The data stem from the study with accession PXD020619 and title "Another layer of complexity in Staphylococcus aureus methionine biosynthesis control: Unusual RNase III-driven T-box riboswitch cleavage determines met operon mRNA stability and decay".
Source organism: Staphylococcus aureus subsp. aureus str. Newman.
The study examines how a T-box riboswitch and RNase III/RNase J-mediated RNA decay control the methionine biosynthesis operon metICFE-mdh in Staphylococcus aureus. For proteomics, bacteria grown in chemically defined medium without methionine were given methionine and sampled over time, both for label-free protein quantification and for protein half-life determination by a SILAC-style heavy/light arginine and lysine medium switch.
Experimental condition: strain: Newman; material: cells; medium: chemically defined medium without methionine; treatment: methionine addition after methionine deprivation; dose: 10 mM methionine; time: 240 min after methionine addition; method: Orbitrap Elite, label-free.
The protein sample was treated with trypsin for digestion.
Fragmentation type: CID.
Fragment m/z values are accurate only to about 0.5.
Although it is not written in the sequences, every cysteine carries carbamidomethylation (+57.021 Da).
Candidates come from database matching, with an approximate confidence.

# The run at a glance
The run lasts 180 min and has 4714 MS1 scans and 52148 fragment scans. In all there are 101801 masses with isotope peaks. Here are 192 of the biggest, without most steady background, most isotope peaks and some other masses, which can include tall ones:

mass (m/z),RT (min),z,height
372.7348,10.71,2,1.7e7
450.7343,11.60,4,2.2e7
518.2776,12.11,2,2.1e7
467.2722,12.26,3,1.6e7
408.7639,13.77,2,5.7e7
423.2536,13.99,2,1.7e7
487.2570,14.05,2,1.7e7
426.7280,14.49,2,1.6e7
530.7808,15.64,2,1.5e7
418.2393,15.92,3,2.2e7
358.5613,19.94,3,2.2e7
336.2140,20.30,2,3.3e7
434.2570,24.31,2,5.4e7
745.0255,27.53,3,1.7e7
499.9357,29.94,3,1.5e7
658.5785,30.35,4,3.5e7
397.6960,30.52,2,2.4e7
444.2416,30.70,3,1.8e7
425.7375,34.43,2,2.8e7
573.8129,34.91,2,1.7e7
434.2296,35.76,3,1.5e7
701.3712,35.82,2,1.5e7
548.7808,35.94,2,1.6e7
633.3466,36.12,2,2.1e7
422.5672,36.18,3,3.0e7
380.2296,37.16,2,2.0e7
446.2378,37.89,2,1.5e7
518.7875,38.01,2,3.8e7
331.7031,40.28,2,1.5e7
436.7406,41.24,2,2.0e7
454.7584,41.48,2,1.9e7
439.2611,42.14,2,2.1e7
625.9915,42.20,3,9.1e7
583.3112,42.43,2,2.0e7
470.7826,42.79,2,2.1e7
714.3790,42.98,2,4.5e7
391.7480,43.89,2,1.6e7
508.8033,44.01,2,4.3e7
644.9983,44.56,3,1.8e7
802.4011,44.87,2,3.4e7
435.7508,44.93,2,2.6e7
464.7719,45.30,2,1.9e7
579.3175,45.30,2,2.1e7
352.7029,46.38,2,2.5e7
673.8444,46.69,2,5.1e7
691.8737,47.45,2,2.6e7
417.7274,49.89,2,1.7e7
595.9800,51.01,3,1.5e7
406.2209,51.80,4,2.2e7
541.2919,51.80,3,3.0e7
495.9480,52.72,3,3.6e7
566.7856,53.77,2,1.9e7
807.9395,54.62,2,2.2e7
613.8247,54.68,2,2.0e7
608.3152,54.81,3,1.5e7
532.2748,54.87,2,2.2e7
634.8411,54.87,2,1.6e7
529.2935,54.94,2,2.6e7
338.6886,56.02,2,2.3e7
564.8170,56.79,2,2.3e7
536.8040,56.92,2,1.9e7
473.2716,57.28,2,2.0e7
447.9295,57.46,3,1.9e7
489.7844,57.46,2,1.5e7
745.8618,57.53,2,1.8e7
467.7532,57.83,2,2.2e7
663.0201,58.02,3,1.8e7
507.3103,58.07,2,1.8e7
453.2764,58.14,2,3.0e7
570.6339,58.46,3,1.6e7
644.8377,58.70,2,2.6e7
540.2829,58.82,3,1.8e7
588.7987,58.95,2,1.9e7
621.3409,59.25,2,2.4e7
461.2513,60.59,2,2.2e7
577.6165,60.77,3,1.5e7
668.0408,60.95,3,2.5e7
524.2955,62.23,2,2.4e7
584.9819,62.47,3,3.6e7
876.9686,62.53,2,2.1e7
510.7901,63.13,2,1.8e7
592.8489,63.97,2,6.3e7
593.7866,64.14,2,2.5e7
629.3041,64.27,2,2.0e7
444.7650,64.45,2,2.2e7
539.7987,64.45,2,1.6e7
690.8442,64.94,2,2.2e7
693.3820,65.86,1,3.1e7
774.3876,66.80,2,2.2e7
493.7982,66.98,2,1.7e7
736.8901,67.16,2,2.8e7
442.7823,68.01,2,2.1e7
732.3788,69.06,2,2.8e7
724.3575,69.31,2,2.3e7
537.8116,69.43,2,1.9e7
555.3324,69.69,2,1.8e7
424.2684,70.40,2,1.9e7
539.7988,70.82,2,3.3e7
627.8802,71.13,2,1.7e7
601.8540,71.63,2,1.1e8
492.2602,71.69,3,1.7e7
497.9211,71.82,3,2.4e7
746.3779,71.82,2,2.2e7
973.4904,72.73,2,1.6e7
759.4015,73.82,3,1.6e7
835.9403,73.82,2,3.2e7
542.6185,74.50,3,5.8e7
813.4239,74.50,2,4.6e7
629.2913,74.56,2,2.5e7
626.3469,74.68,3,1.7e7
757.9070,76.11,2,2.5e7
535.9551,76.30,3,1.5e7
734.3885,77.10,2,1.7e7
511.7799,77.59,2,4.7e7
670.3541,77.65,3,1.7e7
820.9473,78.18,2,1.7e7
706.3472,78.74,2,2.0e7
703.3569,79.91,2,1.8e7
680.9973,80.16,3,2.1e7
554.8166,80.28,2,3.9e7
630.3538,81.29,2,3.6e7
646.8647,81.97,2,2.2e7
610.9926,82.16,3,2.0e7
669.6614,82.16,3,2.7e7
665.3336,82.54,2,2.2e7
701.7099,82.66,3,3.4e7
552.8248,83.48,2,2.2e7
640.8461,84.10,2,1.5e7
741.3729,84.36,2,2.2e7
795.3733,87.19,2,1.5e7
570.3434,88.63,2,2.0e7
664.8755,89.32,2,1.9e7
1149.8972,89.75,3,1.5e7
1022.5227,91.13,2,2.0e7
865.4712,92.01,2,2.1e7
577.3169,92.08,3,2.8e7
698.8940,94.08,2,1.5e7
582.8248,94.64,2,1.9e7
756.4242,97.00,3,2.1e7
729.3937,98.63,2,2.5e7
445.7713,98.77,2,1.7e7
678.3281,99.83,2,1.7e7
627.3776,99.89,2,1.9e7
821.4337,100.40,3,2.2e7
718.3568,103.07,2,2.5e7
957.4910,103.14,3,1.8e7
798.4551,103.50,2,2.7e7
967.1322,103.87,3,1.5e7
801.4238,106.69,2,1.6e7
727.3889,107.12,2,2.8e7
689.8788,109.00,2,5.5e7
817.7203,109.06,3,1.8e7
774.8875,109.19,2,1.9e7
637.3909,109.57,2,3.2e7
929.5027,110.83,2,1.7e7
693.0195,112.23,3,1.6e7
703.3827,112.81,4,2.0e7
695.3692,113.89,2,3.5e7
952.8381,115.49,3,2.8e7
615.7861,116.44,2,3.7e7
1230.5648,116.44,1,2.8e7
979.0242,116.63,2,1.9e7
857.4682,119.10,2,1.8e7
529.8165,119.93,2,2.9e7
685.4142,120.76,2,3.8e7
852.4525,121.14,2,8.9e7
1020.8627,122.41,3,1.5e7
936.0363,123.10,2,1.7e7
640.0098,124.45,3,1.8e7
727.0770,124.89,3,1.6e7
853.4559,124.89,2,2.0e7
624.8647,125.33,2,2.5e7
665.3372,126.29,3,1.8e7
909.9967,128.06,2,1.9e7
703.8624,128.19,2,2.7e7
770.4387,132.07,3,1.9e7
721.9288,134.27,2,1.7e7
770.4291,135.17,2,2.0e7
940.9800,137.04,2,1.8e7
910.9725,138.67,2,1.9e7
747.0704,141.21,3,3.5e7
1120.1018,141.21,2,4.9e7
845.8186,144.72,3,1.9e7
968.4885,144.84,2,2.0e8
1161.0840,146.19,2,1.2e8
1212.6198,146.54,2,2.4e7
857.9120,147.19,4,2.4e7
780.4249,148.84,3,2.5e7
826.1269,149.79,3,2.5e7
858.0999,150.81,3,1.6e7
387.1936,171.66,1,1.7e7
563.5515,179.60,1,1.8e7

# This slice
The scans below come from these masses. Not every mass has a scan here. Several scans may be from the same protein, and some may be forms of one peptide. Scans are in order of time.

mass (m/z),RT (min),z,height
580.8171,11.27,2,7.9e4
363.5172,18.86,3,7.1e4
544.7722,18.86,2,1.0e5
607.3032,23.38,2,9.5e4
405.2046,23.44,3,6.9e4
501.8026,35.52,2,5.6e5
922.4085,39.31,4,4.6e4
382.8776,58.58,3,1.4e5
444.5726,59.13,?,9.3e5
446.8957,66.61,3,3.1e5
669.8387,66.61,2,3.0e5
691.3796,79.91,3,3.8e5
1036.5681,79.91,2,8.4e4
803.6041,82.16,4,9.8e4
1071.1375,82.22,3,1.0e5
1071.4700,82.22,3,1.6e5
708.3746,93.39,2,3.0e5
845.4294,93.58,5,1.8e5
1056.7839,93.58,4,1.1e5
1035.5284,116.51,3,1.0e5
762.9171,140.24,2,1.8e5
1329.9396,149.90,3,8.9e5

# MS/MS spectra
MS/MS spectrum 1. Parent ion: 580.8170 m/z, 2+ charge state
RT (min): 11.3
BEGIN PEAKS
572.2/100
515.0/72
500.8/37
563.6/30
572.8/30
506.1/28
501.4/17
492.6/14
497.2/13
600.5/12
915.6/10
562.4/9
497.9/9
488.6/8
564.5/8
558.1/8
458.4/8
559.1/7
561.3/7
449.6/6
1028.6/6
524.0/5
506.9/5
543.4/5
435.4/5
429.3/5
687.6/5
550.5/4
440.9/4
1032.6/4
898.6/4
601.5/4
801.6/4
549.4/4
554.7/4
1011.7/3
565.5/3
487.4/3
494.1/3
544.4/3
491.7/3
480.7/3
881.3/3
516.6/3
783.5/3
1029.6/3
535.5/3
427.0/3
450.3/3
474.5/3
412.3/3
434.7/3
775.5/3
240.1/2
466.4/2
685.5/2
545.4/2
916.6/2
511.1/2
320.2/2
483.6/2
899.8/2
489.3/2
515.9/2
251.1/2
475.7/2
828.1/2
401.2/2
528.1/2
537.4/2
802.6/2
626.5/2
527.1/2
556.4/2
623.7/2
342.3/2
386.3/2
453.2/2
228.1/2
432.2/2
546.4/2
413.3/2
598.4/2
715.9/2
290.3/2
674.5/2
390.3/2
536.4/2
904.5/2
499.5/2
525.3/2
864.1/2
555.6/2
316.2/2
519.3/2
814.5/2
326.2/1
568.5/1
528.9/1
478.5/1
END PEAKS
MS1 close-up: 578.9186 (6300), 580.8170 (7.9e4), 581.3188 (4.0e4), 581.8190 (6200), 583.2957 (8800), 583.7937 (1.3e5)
Potential peptides: {"KKETLSNNIN": 0.99}
From: Uncharacterized protein (NWMN_0874, A0A0H3K7V4)
Interpreted peaks: 561.3 is y_5, 775.5 is y_7 +TL, 1032.6 is y_9 +KE, 487.4 is b_4, 600.5 is b_5 +L, 687.6 is b_6 +S, 801.6 is b_7 +N, 915.6 is b_8 +N, 1028.6 is b_9 +I, 515.0 is b_9++, 783.5 is b_7-H2O, 898.6 is b_8-NH3, 572.2 is precursor-H2O++, 601.5 is b_5 isotope, 802.6 is b_7 isotope, 916.6 is b_8 isotope, 1029.6 is b_9 isotope

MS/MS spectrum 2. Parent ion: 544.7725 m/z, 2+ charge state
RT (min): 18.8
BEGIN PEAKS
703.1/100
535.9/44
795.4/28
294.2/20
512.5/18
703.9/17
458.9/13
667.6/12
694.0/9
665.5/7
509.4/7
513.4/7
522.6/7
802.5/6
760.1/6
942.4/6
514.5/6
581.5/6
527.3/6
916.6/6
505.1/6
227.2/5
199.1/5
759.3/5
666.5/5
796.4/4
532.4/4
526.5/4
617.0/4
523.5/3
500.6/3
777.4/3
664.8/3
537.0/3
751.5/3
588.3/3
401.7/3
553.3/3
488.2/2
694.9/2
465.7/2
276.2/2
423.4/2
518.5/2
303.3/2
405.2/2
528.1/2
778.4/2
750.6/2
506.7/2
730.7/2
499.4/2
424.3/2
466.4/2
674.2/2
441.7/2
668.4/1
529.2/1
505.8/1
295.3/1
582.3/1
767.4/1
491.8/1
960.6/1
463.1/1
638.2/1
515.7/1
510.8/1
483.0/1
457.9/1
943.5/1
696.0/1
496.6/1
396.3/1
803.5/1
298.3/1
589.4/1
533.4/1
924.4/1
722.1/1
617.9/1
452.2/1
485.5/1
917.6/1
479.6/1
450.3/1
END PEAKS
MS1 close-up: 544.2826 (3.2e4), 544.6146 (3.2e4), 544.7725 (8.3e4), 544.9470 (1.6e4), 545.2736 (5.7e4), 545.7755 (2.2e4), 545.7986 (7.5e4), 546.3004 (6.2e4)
Potential peptides: {"ATNHEIEFK": 0.99}
From: Uncharacterized protein (NWMN_0874, A0A0H3K7V4)
Interpreted peaks: 294.2 is y_2 +FK, 423.4 is y_3 +E, 665.5 is y_5 +EI, 802.5 is y_6 +H, 916.6 is y_7 +N, 458.9 is y_7++, 553.3 is b_5, 795.4 is b_7 +IE, 942.4 is b_8 +F, 276.2 is y_2-H2O, 405.2 is y_3-H2O, 777.4 is b_7-H2O, 535.9 is precursor-H2O++, 796.4 is b_7 isotope, 803.5 is y_6 isotope, 917.6 is y_7 isotope, 943.5 is b_8 isotope

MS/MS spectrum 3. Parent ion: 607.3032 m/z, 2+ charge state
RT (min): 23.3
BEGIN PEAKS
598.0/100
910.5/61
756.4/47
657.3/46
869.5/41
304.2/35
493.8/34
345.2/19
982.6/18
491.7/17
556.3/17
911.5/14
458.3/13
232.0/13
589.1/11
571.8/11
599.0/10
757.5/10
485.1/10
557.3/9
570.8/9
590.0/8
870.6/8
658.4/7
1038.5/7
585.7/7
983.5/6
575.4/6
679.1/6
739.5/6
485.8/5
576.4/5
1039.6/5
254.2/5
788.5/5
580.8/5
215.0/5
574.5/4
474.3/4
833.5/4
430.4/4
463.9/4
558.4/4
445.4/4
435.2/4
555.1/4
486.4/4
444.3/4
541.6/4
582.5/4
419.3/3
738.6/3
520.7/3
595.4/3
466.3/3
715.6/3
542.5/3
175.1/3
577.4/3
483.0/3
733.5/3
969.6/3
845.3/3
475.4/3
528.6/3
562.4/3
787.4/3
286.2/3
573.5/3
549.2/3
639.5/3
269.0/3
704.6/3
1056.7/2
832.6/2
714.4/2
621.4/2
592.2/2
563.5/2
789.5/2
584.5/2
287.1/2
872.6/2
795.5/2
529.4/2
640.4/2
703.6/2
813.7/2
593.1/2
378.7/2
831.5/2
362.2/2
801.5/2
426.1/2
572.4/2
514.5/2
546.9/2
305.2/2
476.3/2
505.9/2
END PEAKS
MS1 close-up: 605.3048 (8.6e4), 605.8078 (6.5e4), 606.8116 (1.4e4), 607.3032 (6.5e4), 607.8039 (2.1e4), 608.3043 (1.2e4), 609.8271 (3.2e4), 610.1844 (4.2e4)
Potential peptides: {"ACIIVTHDER": 0.99}
From: Putative hemin import ATP-binding protein HrtA (NWMN_0251, A0A0H3KAF4)
Interpreted peaks: 175.1 is y_1 +R, 304.2 is y_2 +E, 419.3 is y_3 +D, 556.3 is y_4 +H, 657.3 is y_5 +T, 756.4 is y_6 +V, 869.5 is y_7 +I, 982.6 is y_8 +I, 491.7 is y_8++, 571.8 is y_9++ +C, 232.0 is b_2 +AC, 345.2 is b_3 +I, 458.3 is b_4 +I, 795.5 is b_7 +VTH, 910.5 is b_8 +D, 1039.6 is b_9 +E, 286.2 is y_2-H2O, 430.4 is a_4, 598.0 is precursor-H2O++, 757.5 is y_6 isotope, 870.6 is y_7 isotope, 911.5 is b_8 isotope, 983.5 is y_8 isotope

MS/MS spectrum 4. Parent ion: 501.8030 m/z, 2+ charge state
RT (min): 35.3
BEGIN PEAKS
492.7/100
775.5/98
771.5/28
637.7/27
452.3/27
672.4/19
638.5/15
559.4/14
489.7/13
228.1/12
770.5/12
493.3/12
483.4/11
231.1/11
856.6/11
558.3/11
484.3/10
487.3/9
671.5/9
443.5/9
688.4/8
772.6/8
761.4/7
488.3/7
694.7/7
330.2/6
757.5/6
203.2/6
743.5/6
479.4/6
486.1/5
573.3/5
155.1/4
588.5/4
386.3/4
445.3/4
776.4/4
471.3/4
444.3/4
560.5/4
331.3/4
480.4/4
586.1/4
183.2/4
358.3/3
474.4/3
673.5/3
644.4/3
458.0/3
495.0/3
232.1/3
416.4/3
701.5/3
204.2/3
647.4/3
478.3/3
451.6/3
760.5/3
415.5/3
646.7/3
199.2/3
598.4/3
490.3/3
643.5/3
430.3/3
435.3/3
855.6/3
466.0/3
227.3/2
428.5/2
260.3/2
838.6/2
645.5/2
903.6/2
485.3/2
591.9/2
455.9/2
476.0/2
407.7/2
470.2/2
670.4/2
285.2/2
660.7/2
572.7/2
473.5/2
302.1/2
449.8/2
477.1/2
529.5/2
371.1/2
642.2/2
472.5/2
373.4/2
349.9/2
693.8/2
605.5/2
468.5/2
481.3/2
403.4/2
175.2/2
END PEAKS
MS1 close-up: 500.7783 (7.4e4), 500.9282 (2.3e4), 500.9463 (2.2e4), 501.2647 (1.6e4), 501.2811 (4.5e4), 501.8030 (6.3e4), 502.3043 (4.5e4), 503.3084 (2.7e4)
Potential peptides: {"VKSEWIIK": 0.99}
From: Zinc-containing alcohol dehydrogenase superfamily protein (NWMN_2272, A0A0H3KA68)
Interpreted peaks: 260.3 is y_2 +IK, 559.4 is y_4 +WI, 688.4 is y_5 +E, 775.5 is y_6 +S, 903.6 is y_7 +K, 452.3 is y_7++, 228.1 is b_2 +VK, 743.5 is b_6, 856.6 is b_7 +I, 671.5 is y_5-NH3, 757.5 is y_6-H2O, 443.5 is y_7-H2O++, 838.6 is b_7-H2O, 492.7 is precursor-H2O++, 560.5 is y_4 isotope, 776.4 is y_6 isotope

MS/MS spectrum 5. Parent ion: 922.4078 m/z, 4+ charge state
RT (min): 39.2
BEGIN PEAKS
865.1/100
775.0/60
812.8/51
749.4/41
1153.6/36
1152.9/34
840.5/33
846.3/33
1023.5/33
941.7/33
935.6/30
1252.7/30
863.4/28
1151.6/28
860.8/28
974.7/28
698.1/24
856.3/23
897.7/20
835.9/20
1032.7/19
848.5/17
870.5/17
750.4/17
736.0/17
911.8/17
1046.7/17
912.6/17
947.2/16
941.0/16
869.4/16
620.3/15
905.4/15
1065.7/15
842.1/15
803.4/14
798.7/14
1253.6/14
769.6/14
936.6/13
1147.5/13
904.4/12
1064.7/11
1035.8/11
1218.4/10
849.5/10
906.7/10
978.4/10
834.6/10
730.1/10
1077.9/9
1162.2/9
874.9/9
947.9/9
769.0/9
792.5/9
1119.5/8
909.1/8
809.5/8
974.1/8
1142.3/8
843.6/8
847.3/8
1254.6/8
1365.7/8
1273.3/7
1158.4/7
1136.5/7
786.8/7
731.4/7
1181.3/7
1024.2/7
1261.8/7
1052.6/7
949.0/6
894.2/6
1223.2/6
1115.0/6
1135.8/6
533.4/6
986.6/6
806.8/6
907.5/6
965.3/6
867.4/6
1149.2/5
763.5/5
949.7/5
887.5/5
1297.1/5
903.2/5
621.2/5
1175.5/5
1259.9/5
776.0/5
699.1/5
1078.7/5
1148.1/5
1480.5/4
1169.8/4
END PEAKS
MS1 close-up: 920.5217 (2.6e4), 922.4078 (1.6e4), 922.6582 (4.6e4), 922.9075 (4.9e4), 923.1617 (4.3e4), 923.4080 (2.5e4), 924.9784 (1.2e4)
Potential peptides: {"TEPQHHIGNQTESNHDEDHDITSESVESAESVK": 0.99}
From: Lysostaphin resistance protein A (lyrA, A0A0H3KA40)
Interpreted peaks: 533.4 is y_5, 620.3 is y_6 +S, 749.4 is y_7 +E, 848.5 is y_8 +V, 935.6 is y_9 +S, 1064.7 is y_10 +E, 1151.6 is y_11 +S, 1252.7 is y_12 +T, 1365.7 is y_13 +I, 1273.3 is y_23++, 1035.8 is b_18++, 775.0 is b_20+++ +HD, 1218.4 is b_21++ +I, 812.8 is b_21+++, 846.3 is b_22+++ +T, 1023.5 is b_27+++, 809.5 is y_15++ or y_22-H2O+++, 621.2 is y_6 isotope, 750.4 is y_7 isotope, 849.5 is y_8 isotope, 936.6 is y_9 isotope, 1253.6 is y_12 isotope

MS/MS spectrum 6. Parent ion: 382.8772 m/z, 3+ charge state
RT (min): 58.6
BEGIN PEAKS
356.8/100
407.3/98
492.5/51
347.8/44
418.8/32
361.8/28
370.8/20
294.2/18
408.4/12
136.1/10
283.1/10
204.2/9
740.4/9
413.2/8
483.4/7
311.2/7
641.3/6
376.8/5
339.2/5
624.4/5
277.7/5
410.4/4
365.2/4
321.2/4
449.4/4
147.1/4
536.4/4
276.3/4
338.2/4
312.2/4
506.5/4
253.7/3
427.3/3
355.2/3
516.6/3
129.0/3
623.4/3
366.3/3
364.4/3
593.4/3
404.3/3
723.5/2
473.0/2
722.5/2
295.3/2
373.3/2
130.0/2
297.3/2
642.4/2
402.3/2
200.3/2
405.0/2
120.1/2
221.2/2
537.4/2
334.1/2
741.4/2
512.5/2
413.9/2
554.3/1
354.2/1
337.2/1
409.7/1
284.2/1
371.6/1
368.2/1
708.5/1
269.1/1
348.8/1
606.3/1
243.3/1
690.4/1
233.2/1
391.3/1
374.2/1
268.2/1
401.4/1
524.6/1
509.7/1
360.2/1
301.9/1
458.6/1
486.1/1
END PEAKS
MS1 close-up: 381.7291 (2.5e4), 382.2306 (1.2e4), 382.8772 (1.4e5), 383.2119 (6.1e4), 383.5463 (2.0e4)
Potential peptides: {"YFKDSVLFK": 0.99}
From: Uncharacterized protein (NWMN_0874, A0A0H3K7V4)
Interpreted peaks: 147.1 is y_1 +K, 294.2 is y_2 +F, 407.3 is y_3 +L, 204.2 is y_3++, 506.5 is y_4 +V, 253.7 is y_4++, 593.4 is y_5 +S, 418.8 is y_7++ +KD, 492.5 is y_8++ +F, 311.2 is b_2 +YF, 277.7 is b_4++ +KD, 641.3 is b_5 +S, 321.2 is b_5++, 740.4 is b_6 +V, 370.8 is b_6++, 427.3 is b_7++ +L, 361.8 is b_6-H2O++, 283.1 is a_2, 136.1 is imm(Y), 408.4 is y_3 isotope, 642.4 is b_5 isotope, 741.4 is b_6 isotope

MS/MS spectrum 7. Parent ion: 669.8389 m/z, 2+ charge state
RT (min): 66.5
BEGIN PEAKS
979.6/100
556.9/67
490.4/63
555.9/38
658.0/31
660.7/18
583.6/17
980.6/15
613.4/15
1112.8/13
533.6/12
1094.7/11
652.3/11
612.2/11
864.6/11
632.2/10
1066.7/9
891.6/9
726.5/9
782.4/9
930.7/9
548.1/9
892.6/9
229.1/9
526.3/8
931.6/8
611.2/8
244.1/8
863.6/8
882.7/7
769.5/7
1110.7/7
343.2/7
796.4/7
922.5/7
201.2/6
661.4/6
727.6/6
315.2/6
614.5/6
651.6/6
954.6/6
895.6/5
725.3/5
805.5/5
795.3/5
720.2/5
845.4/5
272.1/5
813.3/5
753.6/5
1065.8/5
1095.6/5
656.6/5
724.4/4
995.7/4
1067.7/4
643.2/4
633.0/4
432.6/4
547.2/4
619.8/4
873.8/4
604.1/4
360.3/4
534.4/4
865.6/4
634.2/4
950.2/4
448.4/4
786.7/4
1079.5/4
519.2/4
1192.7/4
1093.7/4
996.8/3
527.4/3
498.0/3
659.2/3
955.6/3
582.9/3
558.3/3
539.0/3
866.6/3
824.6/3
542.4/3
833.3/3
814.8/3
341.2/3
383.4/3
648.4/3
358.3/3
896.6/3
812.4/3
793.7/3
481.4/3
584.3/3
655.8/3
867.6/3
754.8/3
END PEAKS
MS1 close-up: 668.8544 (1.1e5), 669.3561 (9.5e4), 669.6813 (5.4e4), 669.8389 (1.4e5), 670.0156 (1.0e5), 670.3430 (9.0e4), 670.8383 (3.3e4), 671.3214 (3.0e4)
Potential peptides: {"DLMPENLHEIK": 0.99}
From: Zinc-containing alcohol dehydrogenase superfamily protein (NWMN_2272, A0A0H3KA68)
Interpreted peaks: 526.3 is y_4, 979.6 is y_8, 490.4 is y_8++, 555.9 is y_9++ +M, 612.2 is y_10++ +L, 229.1 is b_2 +DL, 360.3 is b_3 +M, 813.3 is b_7, 1079.5 is b_9 +HE, 1192.7 is b_10 +I, 864.6 is y_7-H2O, 796.4 is b_7-NH3, 201.2 is a_2, 660.7 is precursor-H2O++, 527.4 is y_4 isotope, 980.6 is y_8 isotope

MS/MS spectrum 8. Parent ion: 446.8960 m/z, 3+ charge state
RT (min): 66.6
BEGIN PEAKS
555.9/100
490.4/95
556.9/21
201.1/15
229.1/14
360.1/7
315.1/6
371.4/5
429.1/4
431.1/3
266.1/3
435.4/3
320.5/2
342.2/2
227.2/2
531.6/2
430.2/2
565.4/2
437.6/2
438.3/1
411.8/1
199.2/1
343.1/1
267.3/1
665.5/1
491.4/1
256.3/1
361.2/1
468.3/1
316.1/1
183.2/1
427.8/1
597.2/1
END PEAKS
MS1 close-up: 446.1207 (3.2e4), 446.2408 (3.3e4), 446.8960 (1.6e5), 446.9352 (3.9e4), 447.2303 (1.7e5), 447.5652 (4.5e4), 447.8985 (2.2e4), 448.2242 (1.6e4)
Same neutral mass as scan 7, in a different charge state and at about the same time. Recurring here: scan 7's b_2, b_3, y_8++ and y_9++.
Potential peptides: {"DLMPENLHEIK": 0.90}
From: Zinc-containing alcohol dehydrogenase superfamily protein (NWMN_2272, A0A0H3KA68)
Interpreted peaks: 320.5 is y_5++, 490.4 is y_8++ +PEN, 555.9 is y_9++ +M, 229.1 is b_2 +DL, 360.1 is b_3 +M, 201.1 is a_2, 361.2 is b_3 isotope

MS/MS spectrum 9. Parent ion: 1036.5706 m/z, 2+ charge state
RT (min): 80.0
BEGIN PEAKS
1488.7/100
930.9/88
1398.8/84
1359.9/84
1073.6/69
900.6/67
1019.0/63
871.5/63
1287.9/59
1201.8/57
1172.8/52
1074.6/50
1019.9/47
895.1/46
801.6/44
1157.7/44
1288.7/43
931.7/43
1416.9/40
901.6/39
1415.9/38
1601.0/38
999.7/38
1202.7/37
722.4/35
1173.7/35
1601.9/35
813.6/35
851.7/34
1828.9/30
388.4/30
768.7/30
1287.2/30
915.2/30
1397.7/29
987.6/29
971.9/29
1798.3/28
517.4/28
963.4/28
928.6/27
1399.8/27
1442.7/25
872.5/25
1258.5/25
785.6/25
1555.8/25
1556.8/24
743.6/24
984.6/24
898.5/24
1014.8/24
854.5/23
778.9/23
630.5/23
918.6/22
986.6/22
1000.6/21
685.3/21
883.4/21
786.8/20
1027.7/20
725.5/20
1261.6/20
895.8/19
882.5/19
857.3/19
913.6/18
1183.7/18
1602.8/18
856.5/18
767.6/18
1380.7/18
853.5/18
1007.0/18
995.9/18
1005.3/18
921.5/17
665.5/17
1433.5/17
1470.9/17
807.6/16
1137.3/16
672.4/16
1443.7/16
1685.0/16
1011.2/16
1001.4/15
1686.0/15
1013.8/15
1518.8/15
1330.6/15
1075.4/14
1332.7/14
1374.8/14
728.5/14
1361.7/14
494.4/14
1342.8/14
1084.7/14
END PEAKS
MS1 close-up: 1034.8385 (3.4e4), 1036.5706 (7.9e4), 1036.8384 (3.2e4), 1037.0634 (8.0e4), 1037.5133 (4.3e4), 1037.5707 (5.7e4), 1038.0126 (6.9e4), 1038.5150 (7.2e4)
Potential peptides: {"VIASTGKQDVSDQLLELGAK": 0.99}
From: Zinc-containing alcohol dehydrogenase superfamily protein (NWMN_2272, A0A0H3KA68)
Interpreted peaks: 388.4 is y_4, 517.4 is y_5 +E, 630.5 is y_6 +L, 743.6 is y_7 +L, 871.5 is y_8 +Q, 986.6 is y_9 +D, 1073.6 is y_10 +S, 1172.8 is y_11 +V, 1287.9 is y_12 +D, 1415.9 is y_13 +Q, 1601.0 is y_15 +GK, 851.7 is y_16++ +T, 895.1 is y_17++ +S, 930.9 is y_18++ +A, 785.6 is b_8, 900.6 is b_9 +D, 999.7 is b_10 +V, 1201.8 is b_12 +SD, 1442.7 is b_14 +QL, 1685.0 is b_16 +LE, 767.6 is b_8-H2O, 1183.7 is b_12-H2O, 1027.7 is precursor-H2O++, 872.5 is y_8 isotope, 901.6 is b_9 isotope, 1000.6 is b_10 isotope, 1074.6 is y_10 isotope, 1173.7 is y_11 isotope, 1202.7 is b_12 isotope, 1416.9 is y_13 isotope, 1443.7 is b_14 isotope, 1601.9 is y_15 isotope, 1686.0 is b_16 isotope

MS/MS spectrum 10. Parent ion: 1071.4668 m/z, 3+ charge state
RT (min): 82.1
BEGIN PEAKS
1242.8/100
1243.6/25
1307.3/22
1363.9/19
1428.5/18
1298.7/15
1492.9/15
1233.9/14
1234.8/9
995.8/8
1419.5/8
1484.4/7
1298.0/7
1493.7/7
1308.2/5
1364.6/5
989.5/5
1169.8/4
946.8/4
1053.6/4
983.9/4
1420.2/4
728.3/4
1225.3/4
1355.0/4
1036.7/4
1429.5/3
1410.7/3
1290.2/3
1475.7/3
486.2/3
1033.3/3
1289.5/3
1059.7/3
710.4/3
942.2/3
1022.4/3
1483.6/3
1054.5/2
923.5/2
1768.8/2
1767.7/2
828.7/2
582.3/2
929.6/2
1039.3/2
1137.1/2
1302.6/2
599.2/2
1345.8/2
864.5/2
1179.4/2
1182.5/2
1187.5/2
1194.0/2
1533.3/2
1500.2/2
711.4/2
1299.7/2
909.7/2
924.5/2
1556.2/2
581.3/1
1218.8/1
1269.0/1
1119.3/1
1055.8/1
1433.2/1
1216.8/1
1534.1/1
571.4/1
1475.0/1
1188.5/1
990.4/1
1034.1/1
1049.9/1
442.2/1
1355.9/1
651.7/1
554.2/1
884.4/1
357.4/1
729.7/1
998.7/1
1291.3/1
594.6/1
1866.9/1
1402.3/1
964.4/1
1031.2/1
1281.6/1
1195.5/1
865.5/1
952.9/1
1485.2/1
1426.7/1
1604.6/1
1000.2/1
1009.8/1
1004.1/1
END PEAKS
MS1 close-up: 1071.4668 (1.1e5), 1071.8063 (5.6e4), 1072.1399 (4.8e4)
Potential peptides: {"NLEELEPNNYLDHVNDDEETNHTEAEK as its M+1 isotope": 0.50, "NLEELEPN(+0.98)NYLDHVNDDEETNHTEAEK": 0.15, "NLEELEPNNYLDHVN(+0.98)DDEETNHTEAEK": 0.15}
From: Lysostaphin resistance protein A (lyrA, A0A0H3KA40), if the peptide is right
Interpreted peaks, assuming the first: 929.6 is y_8, 1767.7 is y_15, 942.2 is y_16++ +D, 1242.8 is y_21++, 1307.3 is y_22++ +E, 1363.9 is y_23++ +L, 1428.5 is y_24++ +E, 1492.9 is y_25++ +E, 995.8 is y_25+++, 1033.3 is y_26+++ +L, 486.2 is b_4, 728.3 is b_6 +LE, 1053.6 is b_9 +PNN, 1483.6 is y_25-H2O++, 582.3 is b_5-NH3, 710.4 is b_6-H2O, 1233.9 is y_21-H2O++ or y_21-NH3++, 1419.5 is y_24-H2O++ or y_24-NH3++, 711.4 is b_6-H2O isotope, 1054.5 is b_9 isotope, 1768.8 is y_15 isotope

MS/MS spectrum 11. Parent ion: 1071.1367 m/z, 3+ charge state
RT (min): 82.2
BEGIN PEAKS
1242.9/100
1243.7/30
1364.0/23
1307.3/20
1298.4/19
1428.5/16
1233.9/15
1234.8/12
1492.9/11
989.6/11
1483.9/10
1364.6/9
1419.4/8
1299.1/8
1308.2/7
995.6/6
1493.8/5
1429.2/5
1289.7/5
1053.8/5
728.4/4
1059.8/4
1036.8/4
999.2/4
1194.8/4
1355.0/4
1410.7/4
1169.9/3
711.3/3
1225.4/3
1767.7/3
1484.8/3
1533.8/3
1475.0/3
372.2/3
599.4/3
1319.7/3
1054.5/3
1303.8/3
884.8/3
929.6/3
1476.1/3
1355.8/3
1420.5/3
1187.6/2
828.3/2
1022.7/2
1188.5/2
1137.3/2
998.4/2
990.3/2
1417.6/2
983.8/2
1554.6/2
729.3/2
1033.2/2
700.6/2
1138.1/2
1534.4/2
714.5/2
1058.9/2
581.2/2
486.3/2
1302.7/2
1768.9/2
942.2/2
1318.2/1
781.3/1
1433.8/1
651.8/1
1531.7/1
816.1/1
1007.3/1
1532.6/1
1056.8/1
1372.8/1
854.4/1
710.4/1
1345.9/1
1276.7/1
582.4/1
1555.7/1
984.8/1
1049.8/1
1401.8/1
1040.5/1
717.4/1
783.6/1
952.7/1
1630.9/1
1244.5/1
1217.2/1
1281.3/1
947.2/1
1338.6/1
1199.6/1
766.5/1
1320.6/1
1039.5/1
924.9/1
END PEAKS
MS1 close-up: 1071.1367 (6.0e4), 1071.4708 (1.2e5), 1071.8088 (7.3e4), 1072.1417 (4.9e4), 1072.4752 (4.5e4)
Potential peptides: {"NLEELEPNNYLDHVNDDEETNHTEAEK": 0.99}
From: Lysostaphin resistance protein A (lyrA, A0A0H3KA40)
Interpreted peaks: 828.3 is y_7, 1187.6 is y_10 +EET, 1767.7 is y_15, 998.4 is y_17++ +LD, 1137.3 is y_19++ +NY, 1242.9 is y_21++ +PN, 1307.3 is y_22++ +E, 1364.0 is y_23++ +L, 1428.5 is y_24++ +E, 1492.9 is y_25++ +E, 995.6 is y_25+++, 599.4 is b_5, 728.4 is b_6 +E, 1483.9 is y_25-H2O++, 711.3 is b_6-NH3, 989.6 is y_17-H2O++ or y_25-H2O+++, 1233.9 is y_21-H2O++ or y_21-NH3++, 1298.4 is y_22-H2O++ or y_22-NH3++, 1419.4 is y_24-H2O++ or y_24-NH3++, 729.3 is b_6 isotope, 1188.5 is y_10 isotope, 1768.9 is y_15 isotope

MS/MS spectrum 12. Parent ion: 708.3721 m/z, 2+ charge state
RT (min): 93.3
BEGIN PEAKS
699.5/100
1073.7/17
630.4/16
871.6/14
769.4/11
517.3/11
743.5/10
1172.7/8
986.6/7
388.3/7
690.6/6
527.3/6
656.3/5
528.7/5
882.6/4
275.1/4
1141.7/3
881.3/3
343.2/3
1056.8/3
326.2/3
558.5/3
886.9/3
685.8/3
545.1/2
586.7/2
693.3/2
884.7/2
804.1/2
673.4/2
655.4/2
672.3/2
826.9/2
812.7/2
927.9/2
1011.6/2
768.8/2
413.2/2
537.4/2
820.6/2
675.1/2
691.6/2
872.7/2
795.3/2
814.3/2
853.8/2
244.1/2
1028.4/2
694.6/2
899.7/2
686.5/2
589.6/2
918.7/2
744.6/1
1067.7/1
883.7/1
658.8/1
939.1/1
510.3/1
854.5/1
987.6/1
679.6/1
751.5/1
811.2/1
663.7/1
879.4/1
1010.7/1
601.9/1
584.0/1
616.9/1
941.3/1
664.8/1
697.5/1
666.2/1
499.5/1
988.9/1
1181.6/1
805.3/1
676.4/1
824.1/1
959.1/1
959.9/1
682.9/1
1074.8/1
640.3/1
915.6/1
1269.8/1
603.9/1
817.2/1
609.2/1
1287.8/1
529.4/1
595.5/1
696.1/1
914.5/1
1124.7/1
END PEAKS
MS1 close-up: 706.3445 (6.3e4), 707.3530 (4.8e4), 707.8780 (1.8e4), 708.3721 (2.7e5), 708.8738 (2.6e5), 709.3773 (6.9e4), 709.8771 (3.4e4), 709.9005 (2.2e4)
Compared with scan 9, this peptide measures about 656.40 Da lighter. Recurring here: that scan's y_4, y_5, y_6, y_7, y_8, y_9, y_10 and y_11. Moved by the same mass: scan 9's b_10 to 343.2 (b_3 here), b_12 to 545.1 (b_5 here).
Potential peptides: {"QDVSDQLLELGAK": 0.99}
From: Zinc-containing alcohol dehydrogenase superfamily protein (NWMN_2272, A0A0H3KA68)
Interpreted peaks: 275.1 is y_3 +GAK, 388.3 is y_4 +L, 517.3 is y_5 +E, 630.4 is y_6 +L, 743.5 is y_7 +L, 871.6 is y_8 +Q, 986.6 is y_9 +D, 1073.7 is y_10 +S, 537.4 is y_10++, 1172.7 is y_11 +V, 343.2 is b_3 +QDV, 545.1 is b_5 +SD, 673.4 is b_6 +Q, 1141.7 is b_10, 326.2 is b_3-NH3, 413.2 is b_4-NH3, 527.3 is b_5-H2O, 655.4 is b_6-H2O, 656.3 is b_6-NH3, 769.4 is b_7-NH3, 882.6 is b_8-NH3, 1011.6 is b_9-NH3, 699.5 is precursor-H2O++, 744.6 is y_7 isotope, 872.7 is y_8 isotope, 883.7 is b_8-NH3 isotope, 987.6 is y_9 isotope, 1074.8 is y_10 isotope

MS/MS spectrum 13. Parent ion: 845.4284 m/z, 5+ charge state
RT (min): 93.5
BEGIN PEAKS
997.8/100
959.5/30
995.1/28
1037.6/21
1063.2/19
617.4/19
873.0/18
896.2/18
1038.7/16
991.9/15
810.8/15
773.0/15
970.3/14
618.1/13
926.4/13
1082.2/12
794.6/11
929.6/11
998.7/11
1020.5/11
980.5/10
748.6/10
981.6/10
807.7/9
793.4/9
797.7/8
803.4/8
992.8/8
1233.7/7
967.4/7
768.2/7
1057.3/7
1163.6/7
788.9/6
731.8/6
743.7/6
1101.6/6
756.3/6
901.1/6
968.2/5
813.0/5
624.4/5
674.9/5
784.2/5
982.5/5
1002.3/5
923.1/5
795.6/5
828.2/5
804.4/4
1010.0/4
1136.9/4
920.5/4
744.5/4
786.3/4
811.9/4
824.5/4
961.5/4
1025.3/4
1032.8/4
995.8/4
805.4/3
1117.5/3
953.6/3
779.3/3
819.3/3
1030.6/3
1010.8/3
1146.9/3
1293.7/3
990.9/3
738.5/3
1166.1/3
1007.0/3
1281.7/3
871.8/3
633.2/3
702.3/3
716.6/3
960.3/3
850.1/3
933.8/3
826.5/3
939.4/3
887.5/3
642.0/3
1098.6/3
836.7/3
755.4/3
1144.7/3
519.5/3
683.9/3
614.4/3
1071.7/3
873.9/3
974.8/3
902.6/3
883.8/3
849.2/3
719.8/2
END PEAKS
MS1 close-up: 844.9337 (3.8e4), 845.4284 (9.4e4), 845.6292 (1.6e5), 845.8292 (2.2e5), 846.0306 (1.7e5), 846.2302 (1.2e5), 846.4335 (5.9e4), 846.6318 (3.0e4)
Potential peptides: {"EVIDRLPVEDDHKKPLASSTWQACVDPVGGEGINYVTK": 0.90}
From: Zinc-containing alcohol dehydrogenase superfamily protein (NWMN_2272, A0A0H3KA68)
Interpreted peaks: 624.4 is y_5, 794.6 is y_7 +GI, 980.5 is y_9 +GE, 1037.6 is y_10 +G, 1233.7 is y_12 +PV, 617.4 is y_12++, 1281.7 is b_11, 873.0 is b_23+++, 926.4 is b_24+++ +C, 959.5 is b_25+++ +V, 997.8 is b_26+++ +D, 1063.2 is b_28+++ +PV, 1082.2 is b_29+++ or y_20-H2O++, 795.6 is y_7 isotope, 1038.7 is y_10 isotope

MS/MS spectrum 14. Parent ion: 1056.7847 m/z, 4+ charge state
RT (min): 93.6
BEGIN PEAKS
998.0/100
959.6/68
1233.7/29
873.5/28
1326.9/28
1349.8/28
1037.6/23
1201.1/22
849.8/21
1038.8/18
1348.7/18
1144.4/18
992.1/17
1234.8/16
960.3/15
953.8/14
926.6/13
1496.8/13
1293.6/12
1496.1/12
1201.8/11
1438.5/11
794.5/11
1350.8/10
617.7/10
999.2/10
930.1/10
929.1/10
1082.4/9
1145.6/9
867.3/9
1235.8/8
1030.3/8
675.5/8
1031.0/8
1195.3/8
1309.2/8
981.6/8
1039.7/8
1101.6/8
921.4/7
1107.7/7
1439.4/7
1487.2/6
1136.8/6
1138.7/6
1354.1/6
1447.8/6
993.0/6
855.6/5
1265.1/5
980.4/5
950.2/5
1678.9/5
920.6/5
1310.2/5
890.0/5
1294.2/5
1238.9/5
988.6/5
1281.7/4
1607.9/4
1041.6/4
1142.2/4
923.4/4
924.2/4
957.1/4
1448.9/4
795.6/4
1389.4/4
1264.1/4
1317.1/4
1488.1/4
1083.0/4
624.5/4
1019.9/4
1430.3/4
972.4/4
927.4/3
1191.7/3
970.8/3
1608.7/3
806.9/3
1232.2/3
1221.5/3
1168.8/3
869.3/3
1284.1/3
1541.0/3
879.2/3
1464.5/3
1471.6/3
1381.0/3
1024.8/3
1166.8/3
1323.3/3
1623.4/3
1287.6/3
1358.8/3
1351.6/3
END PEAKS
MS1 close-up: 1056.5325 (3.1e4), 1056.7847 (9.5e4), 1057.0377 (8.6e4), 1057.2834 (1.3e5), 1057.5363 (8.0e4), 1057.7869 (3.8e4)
Potential peptides: {"EVIDRLPVEDDHKKPLASSTWQACVDPVGGEGINYVTK as its M+1 isotope": 0.60, "EVIDRLPVEDDHKKPLASSTWQ(+0.98)ACVDPVGGEGINYVTK": 0.10}
From: Zinc-containing alcohol dehydrogenase superfamily protein (NWMN_2272, A0A0H3KA68), if the peptide is right
Interpreted peaks, assuming the first: 794.5 is y_7, 980.4 is y_9 +GE, 1037.6 is y_10 +G, 1233.7 is y_12 +PV, 617.7 is y_12++, 1348.7 is y_13 +D, 1447.8 is y_14 +V, 1607.9 is y_15 +C, 1678.9 is y_16 +A, 1281.7 is b_11, 1438.5 is b_25++, 959.6 is b_25+++, 1496.1 is b_26++ +D, 795.6 is y_7 isotope, 1038.8 is y_10 isotope, 1234.8 is y_12 isotope, 1448.9 is y_14 isotope, 1608.7 is y_15 isotope

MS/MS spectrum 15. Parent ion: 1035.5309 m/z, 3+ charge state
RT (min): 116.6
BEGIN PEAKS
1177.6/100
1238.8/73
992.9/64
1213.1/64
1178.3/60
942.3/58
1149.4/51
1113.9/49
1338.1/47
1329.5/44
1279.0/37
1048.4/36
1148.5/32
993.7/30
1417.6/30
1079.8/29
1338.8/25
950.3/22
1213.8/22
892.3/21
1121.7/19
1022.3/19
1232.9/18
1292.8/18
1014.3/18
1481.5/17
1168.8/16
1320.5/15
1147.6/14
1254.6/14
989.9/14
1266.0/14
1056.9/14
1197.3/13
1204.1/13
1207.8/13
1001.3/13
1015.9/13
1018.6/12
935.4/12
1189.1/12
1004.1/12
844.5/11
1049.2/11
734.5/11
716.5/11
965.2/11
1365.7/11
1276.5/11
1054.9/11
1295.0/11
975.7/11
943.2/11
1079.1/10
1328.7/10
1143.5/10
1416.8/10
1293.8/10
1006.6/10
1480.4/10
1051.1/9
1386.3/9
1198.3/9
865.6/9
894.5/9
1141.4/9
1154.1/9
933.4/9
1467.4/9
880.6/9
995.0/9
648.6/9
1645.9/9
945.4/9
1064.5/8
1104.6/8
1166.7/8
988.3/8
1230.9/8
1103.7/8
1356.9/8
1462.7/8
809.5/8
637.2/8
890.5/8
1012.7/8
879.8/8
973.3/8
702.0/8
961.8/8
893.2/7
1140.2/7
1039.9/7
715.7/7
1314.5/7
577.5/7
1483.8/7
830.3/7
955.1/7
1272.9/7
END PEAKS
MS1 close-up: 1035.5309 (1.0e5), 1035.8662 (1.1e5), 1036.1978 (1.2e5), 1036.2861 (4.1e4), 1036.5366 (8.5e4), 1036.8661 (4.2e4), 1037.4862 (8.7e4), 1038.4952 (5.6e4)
Potential peptides: {"STFLTMAGALQTPTSGHILINNQDITTMK": 0.90}
From: Putative hemin import ATP-binding protein HrtA (NWMN_0251, A0A0H3KAF4)
Interpreted peaks: 1064.5 is y_9, 1177.6 is y_10 +I, 942.3 is y_17++, 992.9 is y_18++ +T, 1056.9 is y_19++ +Q, 1148.5 is y_21++ +AL, 1213.1 is y_23++ +AG, 1328.7 is y_25++ +TM, 809.5 is b_8, 880.6 is b_9 +A, 1121.7 is b_11 +LQ, 734.5 is b_7-H2O, 1103.7 is b_11-H2O, 702.0 is b_14-H2O++

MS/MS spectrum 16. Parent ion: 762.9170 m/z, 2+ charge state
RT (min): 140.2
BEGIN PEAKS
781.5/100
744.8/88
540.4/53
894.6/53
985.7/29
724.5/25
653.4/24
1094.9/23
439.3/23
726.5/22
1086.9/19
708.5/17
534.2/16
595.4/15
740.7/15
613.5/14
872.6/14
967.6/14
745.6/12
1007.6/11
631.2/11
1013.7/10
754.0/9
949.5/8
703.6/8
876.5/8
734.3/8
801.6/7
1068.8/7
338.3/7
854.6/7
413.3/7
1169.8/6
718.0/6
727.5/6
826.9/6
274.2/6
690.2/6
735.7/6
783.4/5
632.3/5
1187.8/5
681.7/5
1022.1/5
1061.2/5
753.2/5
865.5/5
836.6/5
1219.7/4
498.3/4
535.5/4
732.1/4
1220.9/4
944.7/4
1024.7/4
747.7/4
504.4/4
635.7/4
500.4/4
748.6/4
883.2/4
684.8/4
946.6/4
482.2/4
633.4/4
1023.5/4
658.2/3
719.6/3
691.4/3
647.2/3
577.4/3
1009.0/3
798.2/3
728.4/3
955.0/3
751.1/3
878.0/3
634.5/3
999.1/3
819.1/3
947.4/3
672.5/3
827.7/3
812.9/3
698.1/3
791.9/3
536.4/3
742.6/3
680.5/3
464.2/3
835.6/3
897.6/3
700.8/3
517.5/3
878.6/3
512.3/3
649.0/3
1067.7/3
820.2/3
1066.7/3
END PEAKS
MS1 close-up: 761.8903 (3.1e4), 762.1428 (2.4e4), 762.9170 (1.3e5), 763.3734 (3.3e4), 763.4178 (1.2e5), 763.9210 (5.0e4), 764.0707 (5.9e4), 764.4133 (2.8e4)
Potential peptides: {"DTTLSILGALTTYR": 0.99}
From: Uncharacterized protein (NWMN_0874, A0A0H3K7V4)
Interpreted peaks: 338.3 is y_2 +YR, 439.3 is y_3 +T, 540.4 is y_4 +T, 653.4 is y_5 +L, 724.5 is y_6 +A, 781.5 is y_7 +G, 894.6 is y_8 +L, 1007.6 is y_9 +I, 1094.9 is y_10 +S, 801.6 is b_8, 872.6 is b_9 +A, 985.7 is b_10 +L, 1187.8 is b_12 +TT, 595.4 is y_11-H2O++, 413.3 is b_4-H2O, 500.4 is b_5-H2O, 613.5 is b_6-H2O, 726.5 is b_7-H2O, 783.4 is b_8-H2O, 854.6 is b_9-H2O, 967.6 is b_10-H2O, 1169.8 is b_12-H2O, 754.0 is precursor-H2O++, 727.5 is b_7-H2O isotope

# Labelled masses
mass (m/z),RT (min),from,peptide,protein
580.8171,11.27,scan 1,KKETLSNNIN,Uncharacterized protein (A0A0H3K7V4)
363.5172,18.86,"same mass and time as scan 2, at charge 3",ATNHEIEFK,Uncharacterized protein (A0A0H3K7V4)
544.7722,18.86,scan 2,ATNHEIEFK,Uncharacterized protein (A0A0H3K7V4)
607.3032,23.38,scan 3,ACIIVTHDER,Putative hemin import ATP-binding protein HrtA (A0A0H3KAF4)
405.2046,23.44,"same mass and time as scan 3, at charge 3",ACIIVTHDER,Putative hemin import ATP-binding protein HrtA (A0A0H3KAF4)
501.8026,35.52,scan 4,VKSEWIIK,Zinc-containing alcohol dehydrogenase superfamily protein (A0A0H3KA68)
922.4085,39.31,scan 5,TEPQHHIGNQTESNHDEDHDITSESVESAESVK,lyrA
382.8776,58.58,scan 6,YFKDSVLFK,Uncharacterized protein (A0A0H3K7V4)
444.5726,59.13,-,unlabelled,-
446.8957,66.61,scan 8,DLMPENLHEIK,Zinc-containing alcohol dehydrogenase superfamily protein (A0A0H3KA68)
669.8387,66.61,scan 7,DLMPENLHEIK,Zinc-containing alcohol dehydrogenase superfamily protein (A0A0H3KA68)
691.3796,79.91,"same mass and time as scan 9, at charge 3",VIASTGKQDVSDQLLELGAK,Zinc-containing alcohol dehydrogenase superfamily protein (A0A0H3KA68)
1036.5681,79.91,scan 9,VIASTGKQDVSDQLLELGAK,Zinc-containing alcohol dehydrogenase superfamily protein (A0A0H3KA68)
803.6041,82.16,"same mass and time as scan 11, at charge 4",NLEELEPNNYLDHVNDDEETNHTEAEK,lyrA
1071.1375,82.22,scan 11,NLEELEPNNYLDHVNDDEETNHTEAEK,lyrA
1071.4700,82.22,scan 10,NLEELEPNNYLDHVNDDEETNHTEAEK as its M+1 isotope (uncertain),"lyrA, if the peptide is right"
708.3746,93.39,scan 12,QDVSDQLLELGAK,Zinc-containing alcohol dehydrogenase superfamily protein (A0A0H3KA68)
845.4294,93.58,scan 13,EVIDRLPVEDDHKKPLASSTWQACVDPVGGEGINYVTK,Zinc-containing alcohol dehydrogenase superfamily protein (A0A0H3KA68)
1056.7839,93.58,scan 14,EVIDRLPVEDDHKKPLASSTWQACVDPVGGEGINYVTK as its M+1 isotope (uncertain),"Zinc-containing alcohol dehydrogenase superfamily protein (A0A0H3KA68), if the peptide is right"
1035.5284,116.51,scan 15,STFLTMAGALQTPTSGHILINNQDITTMK,Putative hemin import ATP-binding protein HrtA (A0A0H3KAF4)
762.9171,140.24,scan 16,DTTLSILGALTTYR,Uncharacterized protein (A0A0H3K7V4)
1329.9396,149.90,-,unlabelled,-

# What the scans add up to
- Scans 1, 2, 6 and 16: 4 peptides of Uncharacterized protein (NWMN_0874, A0A0H3K7V4). These scans cover residues 2-10, 25-33, 112-125 and 188-197 of its 197 residues.
- Scans 3 and 15: 2 peptides of Putative hemin import ATP-binding protein HrtA (NWMN_0251, A0A0H3KAF4). These scans cover residues 45-73 and 192-201 of its 225 residues.
- Scans 4, 7, 8, 9, 12 and 13: 5 peptides of Zinc-containing alcohol dehydrogenase superfamily protein (NWMN_2272, A0A0H3KA68). These scans cover residues 109-116, 179-236 and 292-302 of its 334 residues. Scan 14 may belong here too.
- Scans 5 and 11: 2 peptides of Lysostaphin resistance protein A (lyrA, A0A0H3KA40). These scans cover residues 263-289 and 332-364 of its 419 residues. Scan 10 may belong here too.